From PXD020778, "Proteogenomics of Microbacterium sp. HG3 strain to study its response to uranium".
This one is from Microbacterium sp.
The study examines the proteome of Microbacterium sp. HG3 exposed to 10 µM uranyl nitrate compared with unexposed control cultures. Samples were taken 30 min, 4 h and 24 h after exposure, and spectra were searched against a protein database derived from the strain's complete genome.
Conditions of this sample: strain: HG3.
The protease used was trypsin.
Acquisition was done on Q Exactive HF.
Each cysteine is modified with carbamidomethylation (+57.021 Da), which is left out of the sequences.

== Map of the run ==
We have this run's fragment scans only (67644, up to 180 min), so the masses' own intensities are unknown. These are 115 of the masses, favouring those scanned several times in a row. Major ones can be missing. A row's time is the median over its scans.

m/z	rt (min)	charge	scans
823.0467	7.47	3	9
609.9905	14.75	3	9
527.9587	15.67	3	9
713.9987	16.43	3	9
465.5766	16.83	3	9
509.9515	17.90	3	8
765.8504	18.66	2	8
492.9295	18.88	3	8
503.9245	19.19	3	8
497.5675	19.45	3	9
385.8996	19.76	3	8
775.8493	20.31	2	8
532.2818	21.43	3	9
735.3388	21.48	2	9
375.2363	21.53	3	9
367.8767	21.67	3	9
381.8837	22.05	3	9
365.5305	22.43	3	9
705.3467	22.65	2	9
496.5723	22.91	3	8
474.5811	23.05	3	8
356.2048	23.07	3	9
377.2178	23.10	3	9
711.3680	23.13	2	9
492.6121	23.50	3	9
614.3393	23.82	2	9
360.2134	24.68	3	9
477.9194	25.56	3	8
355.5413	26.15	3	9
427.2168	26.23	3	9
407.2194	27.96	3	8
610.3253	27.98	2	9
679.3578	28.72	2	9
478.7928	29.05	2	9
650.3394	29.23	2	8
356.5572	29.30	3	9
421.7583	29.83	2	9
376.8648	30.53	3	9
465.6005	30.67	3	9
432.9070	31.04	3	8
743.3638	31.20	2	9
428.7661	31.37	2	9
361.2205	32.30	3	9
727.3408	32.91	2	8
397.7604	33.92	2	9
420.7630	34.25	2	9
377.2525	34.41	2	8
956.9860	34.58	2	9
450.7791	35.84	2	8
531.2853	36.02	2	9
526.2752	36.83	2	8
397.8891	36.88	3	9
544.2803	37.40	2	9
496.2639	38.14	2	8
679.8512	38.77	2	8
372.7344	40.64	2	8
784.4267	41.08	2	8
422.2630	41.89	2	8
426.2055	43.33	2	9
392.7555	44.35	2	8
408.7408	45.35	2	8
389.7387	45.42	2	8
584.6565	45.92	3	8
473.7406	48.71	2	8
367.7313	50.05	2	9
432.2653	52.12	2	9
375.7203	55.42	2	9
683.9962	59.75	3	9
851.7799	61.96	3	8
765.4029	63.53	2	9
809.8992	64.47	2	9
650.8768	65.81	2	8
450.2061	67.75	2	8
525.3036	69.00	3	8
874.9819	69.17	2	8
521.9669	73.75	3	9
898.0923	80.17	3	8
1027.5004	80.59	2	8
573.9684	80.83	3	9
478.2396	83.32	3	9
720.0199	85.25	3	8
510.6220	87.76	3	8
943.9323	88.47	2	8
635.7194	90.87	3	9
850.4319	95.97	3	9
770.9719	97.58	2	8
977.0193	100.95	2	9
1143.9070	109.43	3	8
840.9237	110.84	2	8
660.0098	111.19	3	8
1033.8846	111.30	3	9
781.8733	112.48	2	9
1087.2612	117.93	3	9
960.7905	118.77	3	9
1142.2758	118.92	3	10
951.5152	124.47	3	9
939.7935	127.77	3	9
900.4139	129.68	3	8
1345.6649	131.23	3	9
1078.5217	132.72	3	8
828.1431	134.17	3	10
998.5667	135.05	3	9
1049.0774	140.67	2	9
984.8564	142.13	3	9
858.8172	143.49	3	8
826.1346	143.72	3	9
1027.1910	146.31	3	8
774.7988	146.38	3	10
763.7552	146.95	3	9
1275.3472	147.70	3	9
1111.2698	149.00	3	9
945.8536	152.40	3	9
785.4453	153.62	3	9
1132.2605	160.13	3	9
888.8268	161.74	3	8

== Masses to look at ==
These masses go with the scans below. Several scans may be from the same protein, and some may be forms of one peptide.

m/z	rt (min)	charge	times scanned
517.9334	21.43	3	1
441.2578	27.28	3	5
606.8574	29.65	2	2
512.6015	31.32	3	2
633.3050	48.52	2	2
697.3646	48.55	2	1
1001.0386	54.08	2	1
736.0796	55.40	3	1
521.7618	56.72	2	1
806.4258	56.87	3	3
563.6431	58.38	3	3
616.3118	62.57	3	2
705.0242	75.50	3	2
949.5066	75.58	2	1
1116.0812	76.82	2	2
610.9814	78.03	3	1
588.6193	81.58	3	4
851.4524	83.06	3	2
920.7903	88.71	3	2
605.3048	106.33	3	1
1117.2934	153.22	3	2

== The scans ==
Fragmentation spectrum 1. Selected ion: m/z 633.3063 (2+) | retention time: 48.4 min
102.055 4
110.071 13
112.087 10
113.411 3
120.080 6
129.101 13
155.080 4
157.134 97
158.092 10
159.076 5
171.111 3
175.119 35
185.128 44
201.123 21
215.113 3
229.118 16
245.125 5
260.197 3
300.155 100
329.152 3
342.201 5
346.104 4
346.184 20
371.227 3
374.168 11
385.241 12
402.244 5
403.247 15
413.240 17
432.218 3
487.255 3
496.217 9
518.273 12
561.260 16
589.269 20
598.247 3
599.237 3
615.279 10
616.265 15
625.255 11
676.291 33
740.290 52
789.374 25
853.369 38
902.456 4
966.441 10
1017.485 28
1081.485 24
Top hit: AIDLIDESM[Oxidation]SR
ID confidence: confident
Could also be: none close
Annotated peaks: 102.055 (E immonium), 112.087 (R-NH3 immonium), 157.134 (a2), 158.092 (y1-NH3), 175.119 (y1), 185.128 (b2), 201.123 (int. ID-CO), 229.118 (int. ID), 245.125 (y2-NH3), 300.155 (b3), 342.201 (int. IDL), 385.241 (a4), 413.240 (b4), 432.218 (y4-CH4SO), 496.217 (y4), 561.260 (y5-CH4SO), 589.269 (y10-NH3 2+), 625.255 (y5), 676.291 (y6-CH4SO), 740.290 (y6), 789.374 (y7-CH4SO), 853.369 (y7), 902.456 (y8-CH4SO), 966.441 (y8), 1017.485 (y9-CH4SO), 1081.485 (y9)

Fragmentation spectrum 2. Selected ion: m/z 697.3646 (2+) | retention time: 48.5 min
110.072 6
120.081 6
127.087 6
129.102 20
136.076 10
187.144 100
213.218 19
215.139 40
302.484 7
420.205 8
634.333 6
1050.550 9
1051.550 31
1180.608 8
Top hit: TIEPGYVTIGTDK
ID confidence: fairly confident
Could also be: none close
Annotated peaks: 129.102 (y1-H2O), 136.076 (Y immonium), 187.144 (a2), 215.139 (b2), 420.205 (y4), 634.333 (y6), 1050.550 (y10)

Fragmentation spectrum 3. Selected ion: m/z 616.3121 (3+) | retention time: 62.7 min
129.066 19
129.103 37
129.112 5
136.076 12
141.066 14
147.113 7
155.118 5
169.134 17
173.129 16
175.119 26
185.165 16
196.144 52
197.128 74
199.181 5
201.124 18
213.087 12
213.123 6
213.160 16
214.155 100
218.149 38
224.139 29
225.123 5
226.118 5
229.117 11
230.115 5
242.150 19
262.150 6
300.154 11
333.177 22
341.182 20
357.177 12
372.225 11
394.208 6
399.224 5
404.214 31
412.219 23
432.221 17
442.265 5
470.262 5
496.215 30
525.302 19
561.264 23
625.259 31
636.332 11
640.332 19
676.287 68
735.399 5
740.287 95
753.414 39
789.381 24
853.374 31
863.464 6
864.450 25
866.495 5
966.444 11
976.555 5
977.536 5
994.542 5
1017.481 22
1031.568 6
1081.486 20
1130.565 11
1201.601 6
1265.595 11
Relative to scan 1, this peptide measures about 581.32 Da heavier. Recurring here: that scan's y1, y4, y5, y6, y7, y8 and y9. Moved by the same mass: scan 1's b4 to 994.542 (b9 here).
Top hit: QLPDKAIDLIDESM[Oxidation]SR
ID confidence: confident
Could also be: none close
Annotated peaks: 129.112 (R immonium), 175.119 (y1), 214.155 (a2), 224.139 (b2-H2O), 225.123 (b2-NH3), 242.150 (b2), 262.150 (y2), 300.154 (int. AID), 341.182 (int. PDK), 412.219 (int. PDKA), 432.221 (y4-CH4SO), 496.215 (y4), 525.302 (int. PDKAI), 561.264 (y5-CH4SO), 625.259 (y5), 636.332 (b6-NH3), 640.332 (int. PDKAID), 676.287 (y6-CH4SO), 740.287 (y6), 853.374 (y7), 863.464 (b8-H2O), 864.450 (b8-NH3), 966.444 (y8), 976.555 (b9-H2O), 977.536 (b9-NH3), 994.542 (b9), 1017.481 (y9-CH4SO), 1081.486 (y9), 1130.565 (y10-CH4SO), 1201.601 (y11-CH4SO), 1265.595 (y11)

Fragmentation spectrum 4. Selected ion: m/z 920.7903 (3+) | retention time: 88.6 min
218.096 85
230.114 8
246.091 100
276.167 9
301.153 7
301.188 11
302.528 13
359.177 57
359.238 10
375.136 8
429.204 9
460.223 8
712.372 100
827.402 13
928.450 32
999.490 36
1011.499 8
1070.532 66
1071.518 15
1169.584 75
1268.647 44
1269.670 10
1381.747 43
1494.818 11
Top hit: MNEKNFEELAAGAALHALSADDERR via the M+2 peak
ID confidence: tentative
Could also be: none close
Annotated peaks: 218.096 (a2), 246.091 (b2), 375.136 (b3), 999.490 (b19 2+), 1071.518 (y20 2+), 1169.584 (y10)

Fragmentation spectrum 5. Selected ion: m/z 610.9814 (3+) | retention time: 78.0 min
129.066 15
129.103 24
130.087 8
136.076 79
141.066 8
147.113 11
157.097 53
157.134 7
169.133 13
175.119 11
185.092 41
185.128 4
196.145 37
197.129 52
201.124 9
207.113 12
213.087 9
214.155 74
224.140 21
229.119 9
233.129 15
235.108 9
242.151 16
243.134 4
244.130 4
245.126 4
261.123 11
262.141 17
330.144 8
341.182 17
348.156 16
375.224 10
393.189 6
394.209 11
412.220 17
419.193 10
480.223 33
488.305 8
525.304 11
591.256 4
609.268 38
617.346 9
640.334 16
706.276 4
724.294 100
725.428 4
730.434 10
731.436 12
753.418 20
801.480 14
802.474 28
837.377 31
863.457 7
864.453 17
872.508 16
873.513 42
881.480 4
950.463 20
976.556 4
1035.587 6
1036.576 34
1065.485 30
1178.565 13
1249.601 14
Compared with scan 3, the neutral mass is about 15.99 Da lighter. The peaks in common include that scan's b2 and y1. Shifted by that mass: scan 3's y4 to 480.223, y5 to 609.268, y6 to 724.294, y7 to 837.377, y8 to 950.463.
Top hit: QLPDKAIDLIDESMSR
ID confidence: confident
Could also be: none close
Annotated peaks: 175.119 (y1), 214.155 (a2), 224.140 (b2-H2O), 242.151 (b2), 245.126 (y2-NH3), 341.182 (int. PDK), 393.189 (y3), 412.220 (int. PDKA), 419.193 (y7 2+), 480.223 (y4), 525.304 (int. PDKAI), 591.256 (y5-H2O), 609.268 (y5), 640.334 (int. PDKAID), 706.276 (y6-H2O), 724.294 (y6), 837.377 (y7), 863.457 (b8-H2O), 864.453 (b8-NH3), 881.480 (b8), 950.463 (y8), 976.556 (b9-H2O), 1065.485 (y9), 1178.565 (y10), 1249.601 (y11)
Further peaks fit a co-eluting peptide: SPYAALELLDK [z=2] - 147.113 (y1), 185.092 (b2), 262.141 (y2), 348.156 (b3), 375.224 (y3), 488.305 (y4), 617.346 (y5), 730.434 (y6), 872.508 (y8)

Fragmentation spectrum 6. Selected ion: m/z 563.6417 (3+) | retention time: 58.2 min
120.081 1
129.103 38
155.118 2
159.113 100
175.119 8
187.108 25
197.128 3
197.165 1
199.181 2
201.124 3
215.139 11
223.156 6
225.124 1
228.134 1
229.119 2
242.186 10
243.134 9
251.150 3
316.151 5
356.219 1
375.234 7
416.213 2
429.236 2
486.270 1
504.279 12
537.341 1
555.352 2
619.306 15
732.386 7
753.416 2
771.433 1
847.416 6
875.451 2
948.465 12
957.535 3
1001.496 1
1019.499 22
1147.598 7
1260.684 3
Top hit: SVEILKATDIDESIR
ID confidence: confident
Could also be: none close
Annotated peaks: 159.113 (a2), 175.119 (y1), 187.108 (b2), 201.124 (int. SI), 215.139 (int. EI-CO), 225.124 (int. EI-H2O), 229.119 (int. VE), 242.186 (int. LK), 243.134 (int. EI), 316.151 (b3), 356.219 (int. EIL), 375.234 (y3), 416.213 (int. KATD), 429.236 (b4), 486.270 (y4-H2O), 504.279 (y4), 619.306 (y5), 732.386 (y6), 847.416 (y7), 948.465 (y8), 957.535 (b9), 1001.496 (y9-H2O), 1019.499 (y9), 1147.598 (y10), 1260.684 (y11)

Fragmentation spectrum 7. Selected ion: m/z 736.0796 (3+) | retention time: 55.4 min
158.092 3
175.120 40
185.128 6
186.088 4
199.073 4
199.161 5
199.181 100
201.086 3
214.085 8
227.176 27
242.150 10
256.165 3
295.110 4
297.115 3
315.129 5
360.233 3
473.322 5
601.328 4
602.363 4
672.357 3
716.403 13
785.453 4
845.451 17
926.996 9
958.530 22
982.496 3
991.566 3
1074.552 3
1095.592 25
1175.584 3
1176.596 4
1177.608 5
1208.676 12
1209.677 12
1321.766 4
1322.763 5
Top hit: LLQGESEKLLHLENELGKR
ID confidence: confident
Could also be: none close
Annotated peaks: 158.092 (y1-NH3), 175.120 (y1), 186.088 (int. QG), 199.181 (a2), 227.176 (b2), 242.150 (int. LQ), 315.129 (int. QGE), 360.233 (y3), 473.322 (y4), 602.363 (y5), 716.403 (y6), 845.451 (y7), 958.530 (y8), 1095.592 (y9), 1208.676 (y10), 1209.677 (y10 isotope), 1321.766 (y11), 1322.763 (y11 isotope)

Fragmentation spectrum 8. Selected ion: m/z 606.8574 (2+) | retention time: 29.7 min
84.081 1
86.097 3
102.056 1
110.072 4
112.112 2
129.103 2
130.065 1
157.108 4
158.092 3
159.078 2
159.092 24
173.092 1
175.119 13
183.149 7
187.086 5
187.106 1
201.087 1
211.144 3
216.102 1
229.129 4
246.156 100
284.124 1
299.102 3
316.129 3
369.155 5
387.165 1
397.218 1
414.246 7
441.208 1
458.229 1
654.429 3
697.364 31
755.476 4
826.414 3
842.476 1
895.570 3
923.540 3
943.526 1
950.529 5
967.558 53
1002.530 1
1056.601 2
Top hit: RLTLAVTPDAR
ID confidence: confident
Could also be: none close
Annotated peaks: 86.097 (L/I immonium), 157.108 (y1-H2O), 158.092 (y1-NH3), 175.119 (y1), 229.129 (y2-NH3), 246.156 (y2), 284.124 (int. PDA), 441.208 (y4-NH3), 458.229 (y4), 654.429 (b6), 755.476 (b7), 842.476 (y8), 943.526 (y9), 950.529 (b9-NH3), 967.558 (b9), 1056.601 (y10)

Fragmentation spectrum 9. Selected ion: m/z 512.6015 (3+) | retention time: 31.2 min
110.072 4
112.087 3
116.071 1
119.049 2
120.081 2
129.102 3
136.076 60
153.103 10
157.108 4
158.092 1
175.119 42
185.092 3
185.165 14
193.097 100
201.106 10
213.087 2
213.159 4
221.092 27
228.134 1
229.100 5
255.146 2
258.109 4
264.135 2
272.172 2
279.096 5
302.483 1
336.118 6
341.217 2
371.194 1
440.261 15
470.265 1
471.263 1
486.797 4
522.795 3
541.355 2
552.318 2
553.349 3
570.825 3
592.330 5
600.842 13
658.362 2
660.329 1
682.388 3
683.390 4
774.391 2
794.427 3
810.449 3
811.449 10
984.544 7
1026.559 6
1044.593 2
Top hit: GYDPMFGARPLRR
ID confidence: confident
Could also be: none close
Annotated peaks: 112.087 (R-NH3 immonium), 120.081 (F immonium), 136.076 (Y immonium), 157.108 (y1-H2O), 158.092 (y1-NH3), 175.119 (y1), 185.092 (int. DP-CO), 193.097 (a2), 201.106 (int. PM-CO), 213.087 (int. DP), 221.092 (b2), 229.100 (int. PM), 279.096 (int. YD), 336.118 (b3), 486.797 (y8 2+), 541.355 (y4), 552.318 (y9 2+), 592.330 (y10-NH3 2+), 600.842 (y10 2+), 658.362 (y11 2+), 660.329 (int. PMFGAR)

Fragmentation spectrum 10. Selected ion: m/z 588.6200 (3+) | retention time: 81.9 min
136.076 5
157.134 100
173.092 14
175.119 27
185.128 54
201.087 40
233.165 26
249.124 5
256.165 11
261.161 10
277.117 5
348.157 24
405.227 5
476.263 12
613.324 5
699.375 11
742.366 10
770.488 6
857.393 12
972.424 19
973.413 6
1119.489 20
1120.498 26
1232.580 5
Top hit: ALAEFLFDDEHAMVR
ID confidence: confident
Could also be: none close
Annotated peaks: 157.134 (a2), 173.092 (int. AE-CO), 175.119 (y1), 185.128 (b2), 201.087 (int. AE), 233.165 (int. FL-CO), 249.124 (int. EF-CO), 256.165 (b3), 261.161 (int. FL), 277.117 (int. EF), 348.157 (int. AEF), 405.227 (y3), 476.263 (y4), 613.324 (y5), 742.366 (y6), 857.393 (y7), 972.424 (y8), 1119.489 (y9), 1120.498 (y9 isotope), 1232.580 (y10)

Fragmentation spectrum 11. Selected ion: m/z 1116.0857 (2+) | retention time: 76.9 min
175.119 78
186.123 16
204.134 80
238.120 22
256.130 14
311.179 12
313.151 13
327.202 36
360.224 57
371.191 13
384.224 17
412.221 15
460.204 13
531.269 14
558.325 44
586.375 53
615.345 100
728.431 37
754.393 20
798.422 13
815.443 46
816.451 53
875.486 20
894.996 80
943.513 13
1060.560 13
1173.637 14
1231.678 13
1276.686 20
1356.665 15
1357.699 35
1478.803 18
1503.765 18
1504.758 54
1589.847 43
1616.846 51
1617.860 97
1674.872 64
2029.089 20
Top hit: AGISDPGRPTGSFLFLGPTGVGK
ID confidence: fairly confident
Could also be: none close
Annotated peaks: 186.123 (y2-H2O), 204.134 (y2), 238.120 (int. PTG-H2O), 256.130 (int. PTG), 313.151 (int. GPTG), 360.224 (y4), 412.221 (int. PTGVG), 558.325 (y6), 615.345 (y7), 728.431 (y8), 754.393 (b8), 1503.765 (b15), 1616.846 (b16), 1617.860 (b16 isotope)

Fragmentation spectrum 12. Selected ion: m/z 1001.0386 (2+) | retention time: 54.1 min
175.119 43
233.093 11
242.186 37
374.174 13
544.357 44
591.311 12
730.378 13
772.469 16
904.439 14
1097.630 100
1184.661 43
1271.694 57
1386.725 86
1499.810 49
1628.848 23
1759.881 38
Top hit: LKMEIDSSPVEIDQLKR
ID confidence: confident
Could also be: none close
Annotated peaks: 175.119 (y1), 242.186 (b2), 374.174 (int. MEI), 544.357 (y4), 730.378 (b6), 772.469 (y6), 904.439 (b8), 1097.630 (y9), 1184.661 (y10), 1271.694 (y11), 1386.725 (y12), 1499.810 (y13), 1628.848 (y14), 1759.881 (y15)

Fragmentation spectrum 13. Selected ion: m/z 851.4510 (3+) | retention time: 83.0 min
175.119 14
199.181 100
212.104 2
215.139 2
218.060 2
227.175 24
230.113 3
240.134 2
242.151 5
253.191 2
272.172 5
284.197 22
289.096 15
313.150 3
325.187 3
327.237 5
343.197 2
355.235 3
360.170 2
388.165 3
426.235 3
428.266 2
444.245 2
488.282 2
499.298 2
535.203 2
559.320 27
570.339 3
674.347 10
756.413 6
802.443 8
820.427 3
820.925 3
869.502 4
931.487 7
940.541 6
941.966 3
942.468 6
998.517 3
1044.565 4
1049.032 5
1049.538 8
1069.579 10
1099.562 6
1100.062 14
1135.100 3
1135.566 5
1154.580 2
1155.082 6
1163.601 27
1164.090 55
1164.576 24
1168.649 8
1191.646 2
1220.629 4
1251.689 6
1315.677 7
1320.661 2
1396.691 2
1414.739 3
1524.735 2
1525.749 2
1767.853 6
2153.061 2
Top hit: LIGATTLNEYREFIEKDAALER
ID confidence: confident
Could also be: none close
Annotated peaks: 175.119 (y1), 199.181 (a2), 212.104 (int. GAT-H2O), 215.139 (int. TL), 227.175 (b2), 230.113 (int. GAT), 242.151 (int. IGA), 284.197 (b3), 327.237 (a4), 343.197 (int. IGAT), 355.235 (b4), 488.282 (y4), 559.320 (y5), 674.347 (y6), 802.443 (y7), 820.427 (y13 2+), 820.925 (y13 2+ isotope), 931.487 (y8), 941.966 (y15 2+), 942.468 (y15 2+ isotope), 998.517 (y16 2+), 1044.565 (y9), 1049.032 (y17 2+), 1049.538 (y17 2+ isotope), 1099.562 (y18 2+), 1100.062 (y18 2+ isotope), 1154.580 (y20-H2O 2+), 1155.082 (y20-NH3 2+), 1163.601 (y20 2+), 1191.646 (y10)

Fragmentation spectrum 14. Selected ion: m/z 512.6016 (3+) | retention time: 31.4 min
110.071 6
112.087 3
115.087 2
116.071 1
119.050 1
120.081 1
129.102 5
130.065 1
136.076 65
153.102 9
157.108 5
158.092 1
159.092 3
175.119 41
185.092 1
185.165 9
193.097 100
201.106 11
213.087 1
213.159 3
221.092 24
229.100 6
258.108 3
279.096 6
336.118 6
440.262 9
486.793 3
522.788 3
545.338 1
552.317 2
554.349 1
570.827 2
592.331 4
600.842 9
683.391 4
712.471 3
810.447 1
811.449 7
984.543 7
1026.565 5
The same precursor as scan 9 and at about the same time. The peaks in common include that scan's b2, b3, y1, y8 2+, y9 2+ and y10 2+.
Top hit: GYDPMFGARPLRR
ID confidence: fairly confident
Could also be: none close
Annotated peaks: 112.087 (R-NH3 immonium), 120.081 (F immonium), 136.076 (Y immonium), 157.108 (y1-H2O), 158.092 (y1-NH3), 175.119 (y1), 185.092 (int. DP-CO), 193.097 (a2), 201.106 (int. PM-CO), 213.087 (int. DP), 221.092 (b2), 229.100 (int. PM), 279.096 (int. YD), 336.118 (b3), 486.793 (y8 2+), 552.317 (y9 2+), 592.331 (y10-NH3 2+), 600.842 (y10 2+)

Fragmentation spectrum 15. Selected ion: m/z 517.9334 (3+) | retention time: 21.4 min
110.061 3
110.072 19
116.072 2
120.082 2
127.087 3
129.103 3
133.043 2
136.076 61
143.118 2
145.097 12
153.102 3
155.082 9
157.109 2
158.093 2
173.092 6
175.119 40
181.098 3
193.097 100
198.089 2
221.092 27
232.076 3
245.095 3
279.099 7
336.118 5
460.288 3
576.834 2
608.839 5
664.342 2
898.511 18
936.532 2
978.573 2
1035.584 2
Relative to scan 14, this peptide measures about 16.00 Da heavier. Recurring here: scan 14's b2, b3 and y1. Moved by the same mass, divided by the ion's charge: scan 14's y10 2+ to 608.839.
Top hit: GYDPM[Oxidation]FGARPLRR
ID confidence: fairly confident
Could also be: none close
Annotated peaks: 120.082 (F immonium), 136.076 (Y immonium), 157.109 (y1-H2O), 158.093 (y1-NH3), 175.119 (y1), 193.097 (a2), 221.092 (b2), 245.095 (int. PM[Oxidation]), 279.099 (int. YD), 336.118 (b3), 608.839 (y10 2+)

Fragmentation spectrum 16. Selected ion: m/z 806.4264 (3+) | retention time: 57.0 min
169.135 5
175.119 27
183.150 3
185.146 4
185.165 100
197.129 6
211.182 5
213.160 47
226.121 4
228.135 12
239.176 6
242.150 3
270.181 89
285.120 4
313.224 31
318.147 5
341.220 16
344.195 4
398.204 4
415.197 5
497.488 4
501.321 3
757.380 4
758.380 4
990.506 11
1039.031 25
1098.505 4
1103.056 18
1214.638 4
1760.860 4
Top hit: LVGAPPGYVGYEQGGQLTEAVRR
ID confidence: fairly confident
Could also be: none close
Annotated peaks: 175.119 (y1), 185.165 (a2), 213.160 (b2), 226.121 (int. GAP), 228.135 (int. VGA), 242.150 (int. QL), 270.181 (b3), 313.224 (a4), 318.147 (int. PGY), 341.220 (b4), 415.197 (int. PPGY), 501.321 (y4), 990.506 (y18 2+), 1039.031 (y19 2+), 1103.056 (y21 2+)

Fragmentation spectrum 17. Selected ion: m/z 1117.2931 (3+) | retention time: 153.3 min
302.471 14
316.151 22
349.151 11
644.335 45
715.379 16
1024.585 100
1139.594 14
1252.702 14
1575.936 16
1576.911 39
Top hit: TVDFSNVILILTSNLGSPILIDPVLAPDEKR
ID confidence: tentative
Could also be: none close
Annotated peaks: 316.151 (b3), 349.151 (int. FSN), 644.335 (y5), 715.379 (y6), 1024.585 (y9), 1139.594 (y10), 1252.702 (y11), 1575.936 (y14)

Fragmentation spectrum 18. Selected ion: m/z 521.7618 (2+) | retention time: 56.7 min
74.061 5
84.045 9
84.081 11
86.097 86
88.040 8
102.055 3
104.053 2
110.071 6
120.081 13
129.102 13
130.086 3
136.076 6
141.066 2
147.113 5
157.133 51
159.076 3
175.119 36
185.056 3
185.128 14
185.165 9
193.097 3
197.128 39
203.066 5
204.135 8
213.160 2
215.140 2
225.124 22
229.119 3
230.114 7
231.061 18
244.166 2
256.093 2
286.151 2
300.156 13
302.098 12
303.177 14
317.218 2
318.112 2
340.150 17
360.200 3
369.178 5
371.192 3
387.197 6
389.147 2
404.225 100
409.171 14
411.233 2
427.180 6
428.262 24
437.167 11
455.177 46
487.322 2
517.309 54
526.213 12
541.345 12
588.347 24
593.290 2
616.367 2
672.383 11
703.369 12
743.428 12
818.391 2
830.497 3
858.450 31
Top hit: [Gln->pyro-Glu]-QLDDAITQR
ID confidence: confident
Could also be: none close
Annotated peaks: 74.061 (T immonium), 84.045 (a1), 86.097 (L/I immonium), 88.040 (D immonium), 175.119 (y1), 197.128 (a2), 203.066 (int. DD-CO), 215.140 (int. IT), 225.124 (b2), 229.119 (int. LD), 230.114 (int. TQ), 231.061 (int. DD), 286.151 (y2-NH3), 302.098 (int. DDA), 303.177 (y2), 340.150 (b3), 387.197 (y3-NH3), 404.225 (y3), 427.180 (a4), 437.167 (b4-H2O), 455.177 (b4), 517.309 (y4), 526.213 (b5), 588.347 (y5), 703.369 (y6)
Further peaks fit a co-eluting peptide: AIDAMIPVGR [z=2] - 185.128 (b2), 300.156 (b3), 371.192 (b4), 428.262 (y4), 541.345 (y5), 672.383 (y6), 858.450 (y8)

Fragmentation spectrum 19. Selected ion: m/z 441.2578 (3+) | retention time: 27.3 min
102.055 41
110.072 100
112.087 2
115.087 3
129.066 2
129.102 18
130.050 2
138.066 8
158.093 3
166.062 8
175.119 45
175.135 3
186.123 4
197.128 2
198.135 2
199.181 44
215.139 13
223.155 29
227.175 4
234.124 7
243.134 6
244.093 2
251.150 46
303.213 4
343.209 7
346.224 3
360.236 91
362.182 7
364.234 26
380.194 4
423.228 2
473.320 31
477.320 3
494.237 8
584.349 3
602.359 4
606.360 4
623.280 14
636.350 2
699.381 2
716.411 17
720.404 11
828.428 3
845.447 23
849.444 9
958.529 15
Relative to scan 7, the neutral mass is about 884.47 Da lighter. Shared peaks include scan 7's b2, y1, y3, y4, y5, y6, y7 and y8.
Top hit: LLHLENELGKR
ID confidence: confident
Could also be: none close
Annotated peaks: 102.055 (E immonium), 110.072 (H immonium), 112.087 (R-NH3 immonium), 158.093 (y1-NH3), 175.119 (y1), 186.123 (int. GK), 199.181 (a2), 215.139 (int. LE-CO), 223.155 (int. LH-CO), 227.175 (b2), 243.134 (int. LE), 244.093 (int. EN), 251.150 (int. LH), 303.213 (y2), 343.209 (y3-NH3), 346.224 (b3-H2O), 360.236 (y3), 362.182 (int. HLE-H2O), 364.234 (b3), 380.194 (int. HLE), 423.228 (y7 2+), 473.320 (y4), 477.320 (b4), 494.237 (int. HLEN), 584.349 (y5-H2O), 602.359 (y5), 606.360 (b5), 699.381 (y6-NH3), 716.411 (y6), 720.404 (b6), 828.428 (y7-NH3), 845.447 (y7), 849.444 (b7), 958.529 (y8)

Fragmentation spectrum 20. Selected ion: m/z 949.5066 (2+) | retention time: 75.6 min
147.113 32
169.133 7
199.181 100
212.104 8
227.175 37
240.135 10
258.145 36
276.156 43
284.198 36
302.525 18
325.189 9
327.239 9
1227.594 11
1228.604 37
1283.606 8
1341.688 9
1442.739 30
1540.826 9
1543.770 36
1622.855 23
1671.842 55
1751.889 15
Top hit: LIGATTLDEYREFIEK
ID confidence: fairly confident
Could also be: none close
Annotated peaks: 147.113 (y1), 199.181 (a2), 227.175 (b2), 258.145 (y2-H2O), 276.156 (y2), 284.198 (b3), 1228.604 (y9), 1341.688 (y10), 1442.739 (y11), 1543.770 (y12), 1622.855 (b14), 1671.842 (y14), 1751.889 (b15)

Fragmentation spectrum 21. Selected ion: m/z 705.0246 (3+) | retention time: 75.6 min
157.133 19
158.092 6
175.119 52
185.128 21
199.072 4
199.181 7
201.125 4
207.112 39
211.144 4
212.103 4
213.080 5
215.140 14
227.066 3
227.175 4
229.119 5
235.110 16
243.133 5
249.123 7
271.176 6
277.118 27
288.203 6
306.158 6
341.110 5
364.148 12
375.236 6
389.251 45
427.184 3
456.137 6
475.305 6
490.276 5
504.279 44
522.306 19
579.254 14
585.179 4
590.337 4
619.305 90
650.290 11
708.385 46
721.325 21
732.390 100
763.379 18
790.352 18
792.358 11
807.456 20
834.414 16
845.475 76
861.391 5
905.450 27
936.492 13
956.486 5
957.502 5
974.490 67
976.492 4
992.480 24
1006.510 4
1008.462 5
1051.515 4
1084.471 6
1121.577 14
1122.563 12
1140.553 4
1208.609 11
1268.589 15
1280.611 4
Top hit: IAPHAGTDAASFELLDDTLR
ID confidence: confident
Could also be: none close
Annotated peaks: 157.133 (a2), 158.092 (y1-NH3), 175.119 (y1), 185.128 (b2), 199.181 (int. LL-CO), 201.125 (int. LD-CO), 215.140 (int. TL), 227.175 (int. LL), 229.119 (int. LD), 243.133 (int. EL), 249.123 (int. FE-CO), 271.176 (y2-NH3), 277.118 (int. FE), 288.203 (y2), 306.158 (int. APH), 364.148 (int. SFE), 389.251 (y3), 490.276 (b5), 504.279 (y4), 579.254 (int. PHAGTD), 619.305 (y5), 732.390 (y6), 763.379 (b8), 834.414 (b9), 845.475 (y7), 905.450 (b10), 957.502 (y8-NH3), 992.480 (b11), 1121.577 (y9), 1208.609 (y10), 1268.589 (b13)

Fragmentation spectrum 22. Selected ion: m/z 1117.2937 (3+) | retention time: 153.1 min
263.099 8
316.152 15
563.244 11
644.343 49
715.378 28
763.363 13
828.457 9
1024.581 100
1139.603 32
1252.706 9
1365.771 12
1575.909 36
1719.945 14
Top hit: TVDFSNVILILTSNLGSPILIDPVLAPDEKR
ID confidence: fairly confident
Could also be: none close
Annotated peaks: 316.152 (b3), 644.343 (y5), 715.378 (y6), 763.363 (b7), 828.457 (y7), 1024.581 (y9), 1139.603 (y10), 1252.706 (y11), 1365.771 (y12), 1575.909 (y14), 1719.945 (y16)

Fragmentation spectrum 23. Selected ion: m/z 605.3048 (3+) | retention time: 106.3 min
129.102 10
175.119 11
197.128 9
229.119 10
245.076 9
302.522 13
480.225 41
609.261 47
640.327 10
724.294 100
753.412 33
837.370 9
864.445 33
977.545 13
Compared with scan 5, this peptide measures about 17.03 Da lighter. Shared peaks include that scan's y1, y4, y5, y6 and y7. Shifted by that mass: scan 5's b8 to 864.445.
Top hit: [Gln->pyro-Glu]-QLPDKAIDLIDESMSR
ID confidence: fairly confident
Could also be: none close
Annotated peaks: 175.119 (y1), 197.128 (a2), 229.119 (int. ID), 245.076 (int. DE), 480.225 (y4), 609.261 (y5), 640.327 (int. PDKAID), 724.294 (y6), 837.370 (y7), 864.445 (b8), 977.545 (b9)

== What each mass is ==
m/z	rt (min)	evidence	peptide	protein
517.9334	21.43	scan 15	GYDPM[Oxidation]FGARPLRR	AAA domain-containing protein (A0AAD3ZYJ2)
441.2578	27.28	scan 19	LLHLENELGKR	AAA domain-containing protein (A0AAD3ZYJ2)
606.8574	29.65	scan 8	RLTLAVTPDAR	AAA domain-containing protein (A0AAD3ZYJ2)
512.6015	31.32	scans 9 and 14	GYDPMFGARPLRR	AAA domain-containing protein (A0AAD3ZYJ2)
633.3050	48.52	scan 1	AIDLIDESM[Oxidation]SR	AAA domain-containing protein (A0AAD3ZYJ2)
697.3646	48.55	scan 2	TIEPGYVTIGTDK	-
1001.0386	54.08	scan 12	LKMEIDSSPVEIDQLKR	AAA domain-containing protein (A0AAD3ZYJ2)
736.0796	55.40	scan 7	LLQGESEKLLHLENELGKR	AAA domain-containing protein (A0AAD3ZYJ2)
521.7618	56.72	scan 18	[Gln->pyro-Glu]-QLDDAITQR	AAA domain-containing protein (A0AAD3ZYJ2)
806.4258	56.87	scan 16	LVGAPPGYVGYEQGGQLTEAVRR	AAA domain-containing protein (A0AAD3ZYJ2)
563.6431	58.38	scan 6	SVEILKATDIDESIR	-
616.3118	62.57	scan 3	QLPDKAIDLIDESM[Oxidation]SR	AAA domain-containing protein (A0AAD3ZYJ2)
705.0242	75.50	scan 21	IAPHAGTDAASFELLDDTLR	-
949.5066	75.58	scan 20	LIGATTLDEYREFIEK	AAA domain-containing protein (A0AAD3ZYJ2) (or a close relative)
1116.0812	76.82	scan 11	AGISDPGRPTGSFLFLGPTGVGK	AAA domain-containing protein (A0AAD3ZYJ2)
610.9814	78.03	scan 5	QLPDKAIDLIDESMSR	AAA domain-containing protein (A0AAD3ZYJ2)
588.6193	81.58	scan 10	ALAEFLFDDEHAMVR	AAA domain-containing protein (A0AAD3ZYJ2)
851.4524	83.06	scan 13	LIGATTLNEYREFIEKDAALER	AAA domain-containing protein (A0AAD3ZYJ2)
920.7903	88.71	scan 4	MNEKNFEELAAGAALHALSADDERR via the M+2 peak (uncertain)	-
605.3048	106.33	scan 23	[Gln->pyro-Glu]-QLPDKAIDLIDESMSR	AAA domain-containing protein (A0AAD3ZYJ2)
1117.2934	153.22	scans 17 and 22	TVDFSNVILILTSNLGSPILIDPVLAPDEKR	AAA domain-containing protein (A0AAD3ZYJ2)

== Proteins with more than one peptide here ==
- Scans 1, 3, 5, 7, 8, 9, 10, 11, 12, 13, 14, 15, 16, 18, 19, 20, 22 and 23: 14 peptides of AAA domain-containing protein (F6W70_00990, A0AAD3ZYJ2, Microbacterium maritypicum). These scans cover residues 166-187, 241-273, 334-342, 410-428, 448-470, 476-490, 505-527, 565-595, 647-657 and 664-676 of its 735 residues. 1 of the peptides could also come from a close relative. Scan 17 may belong here too.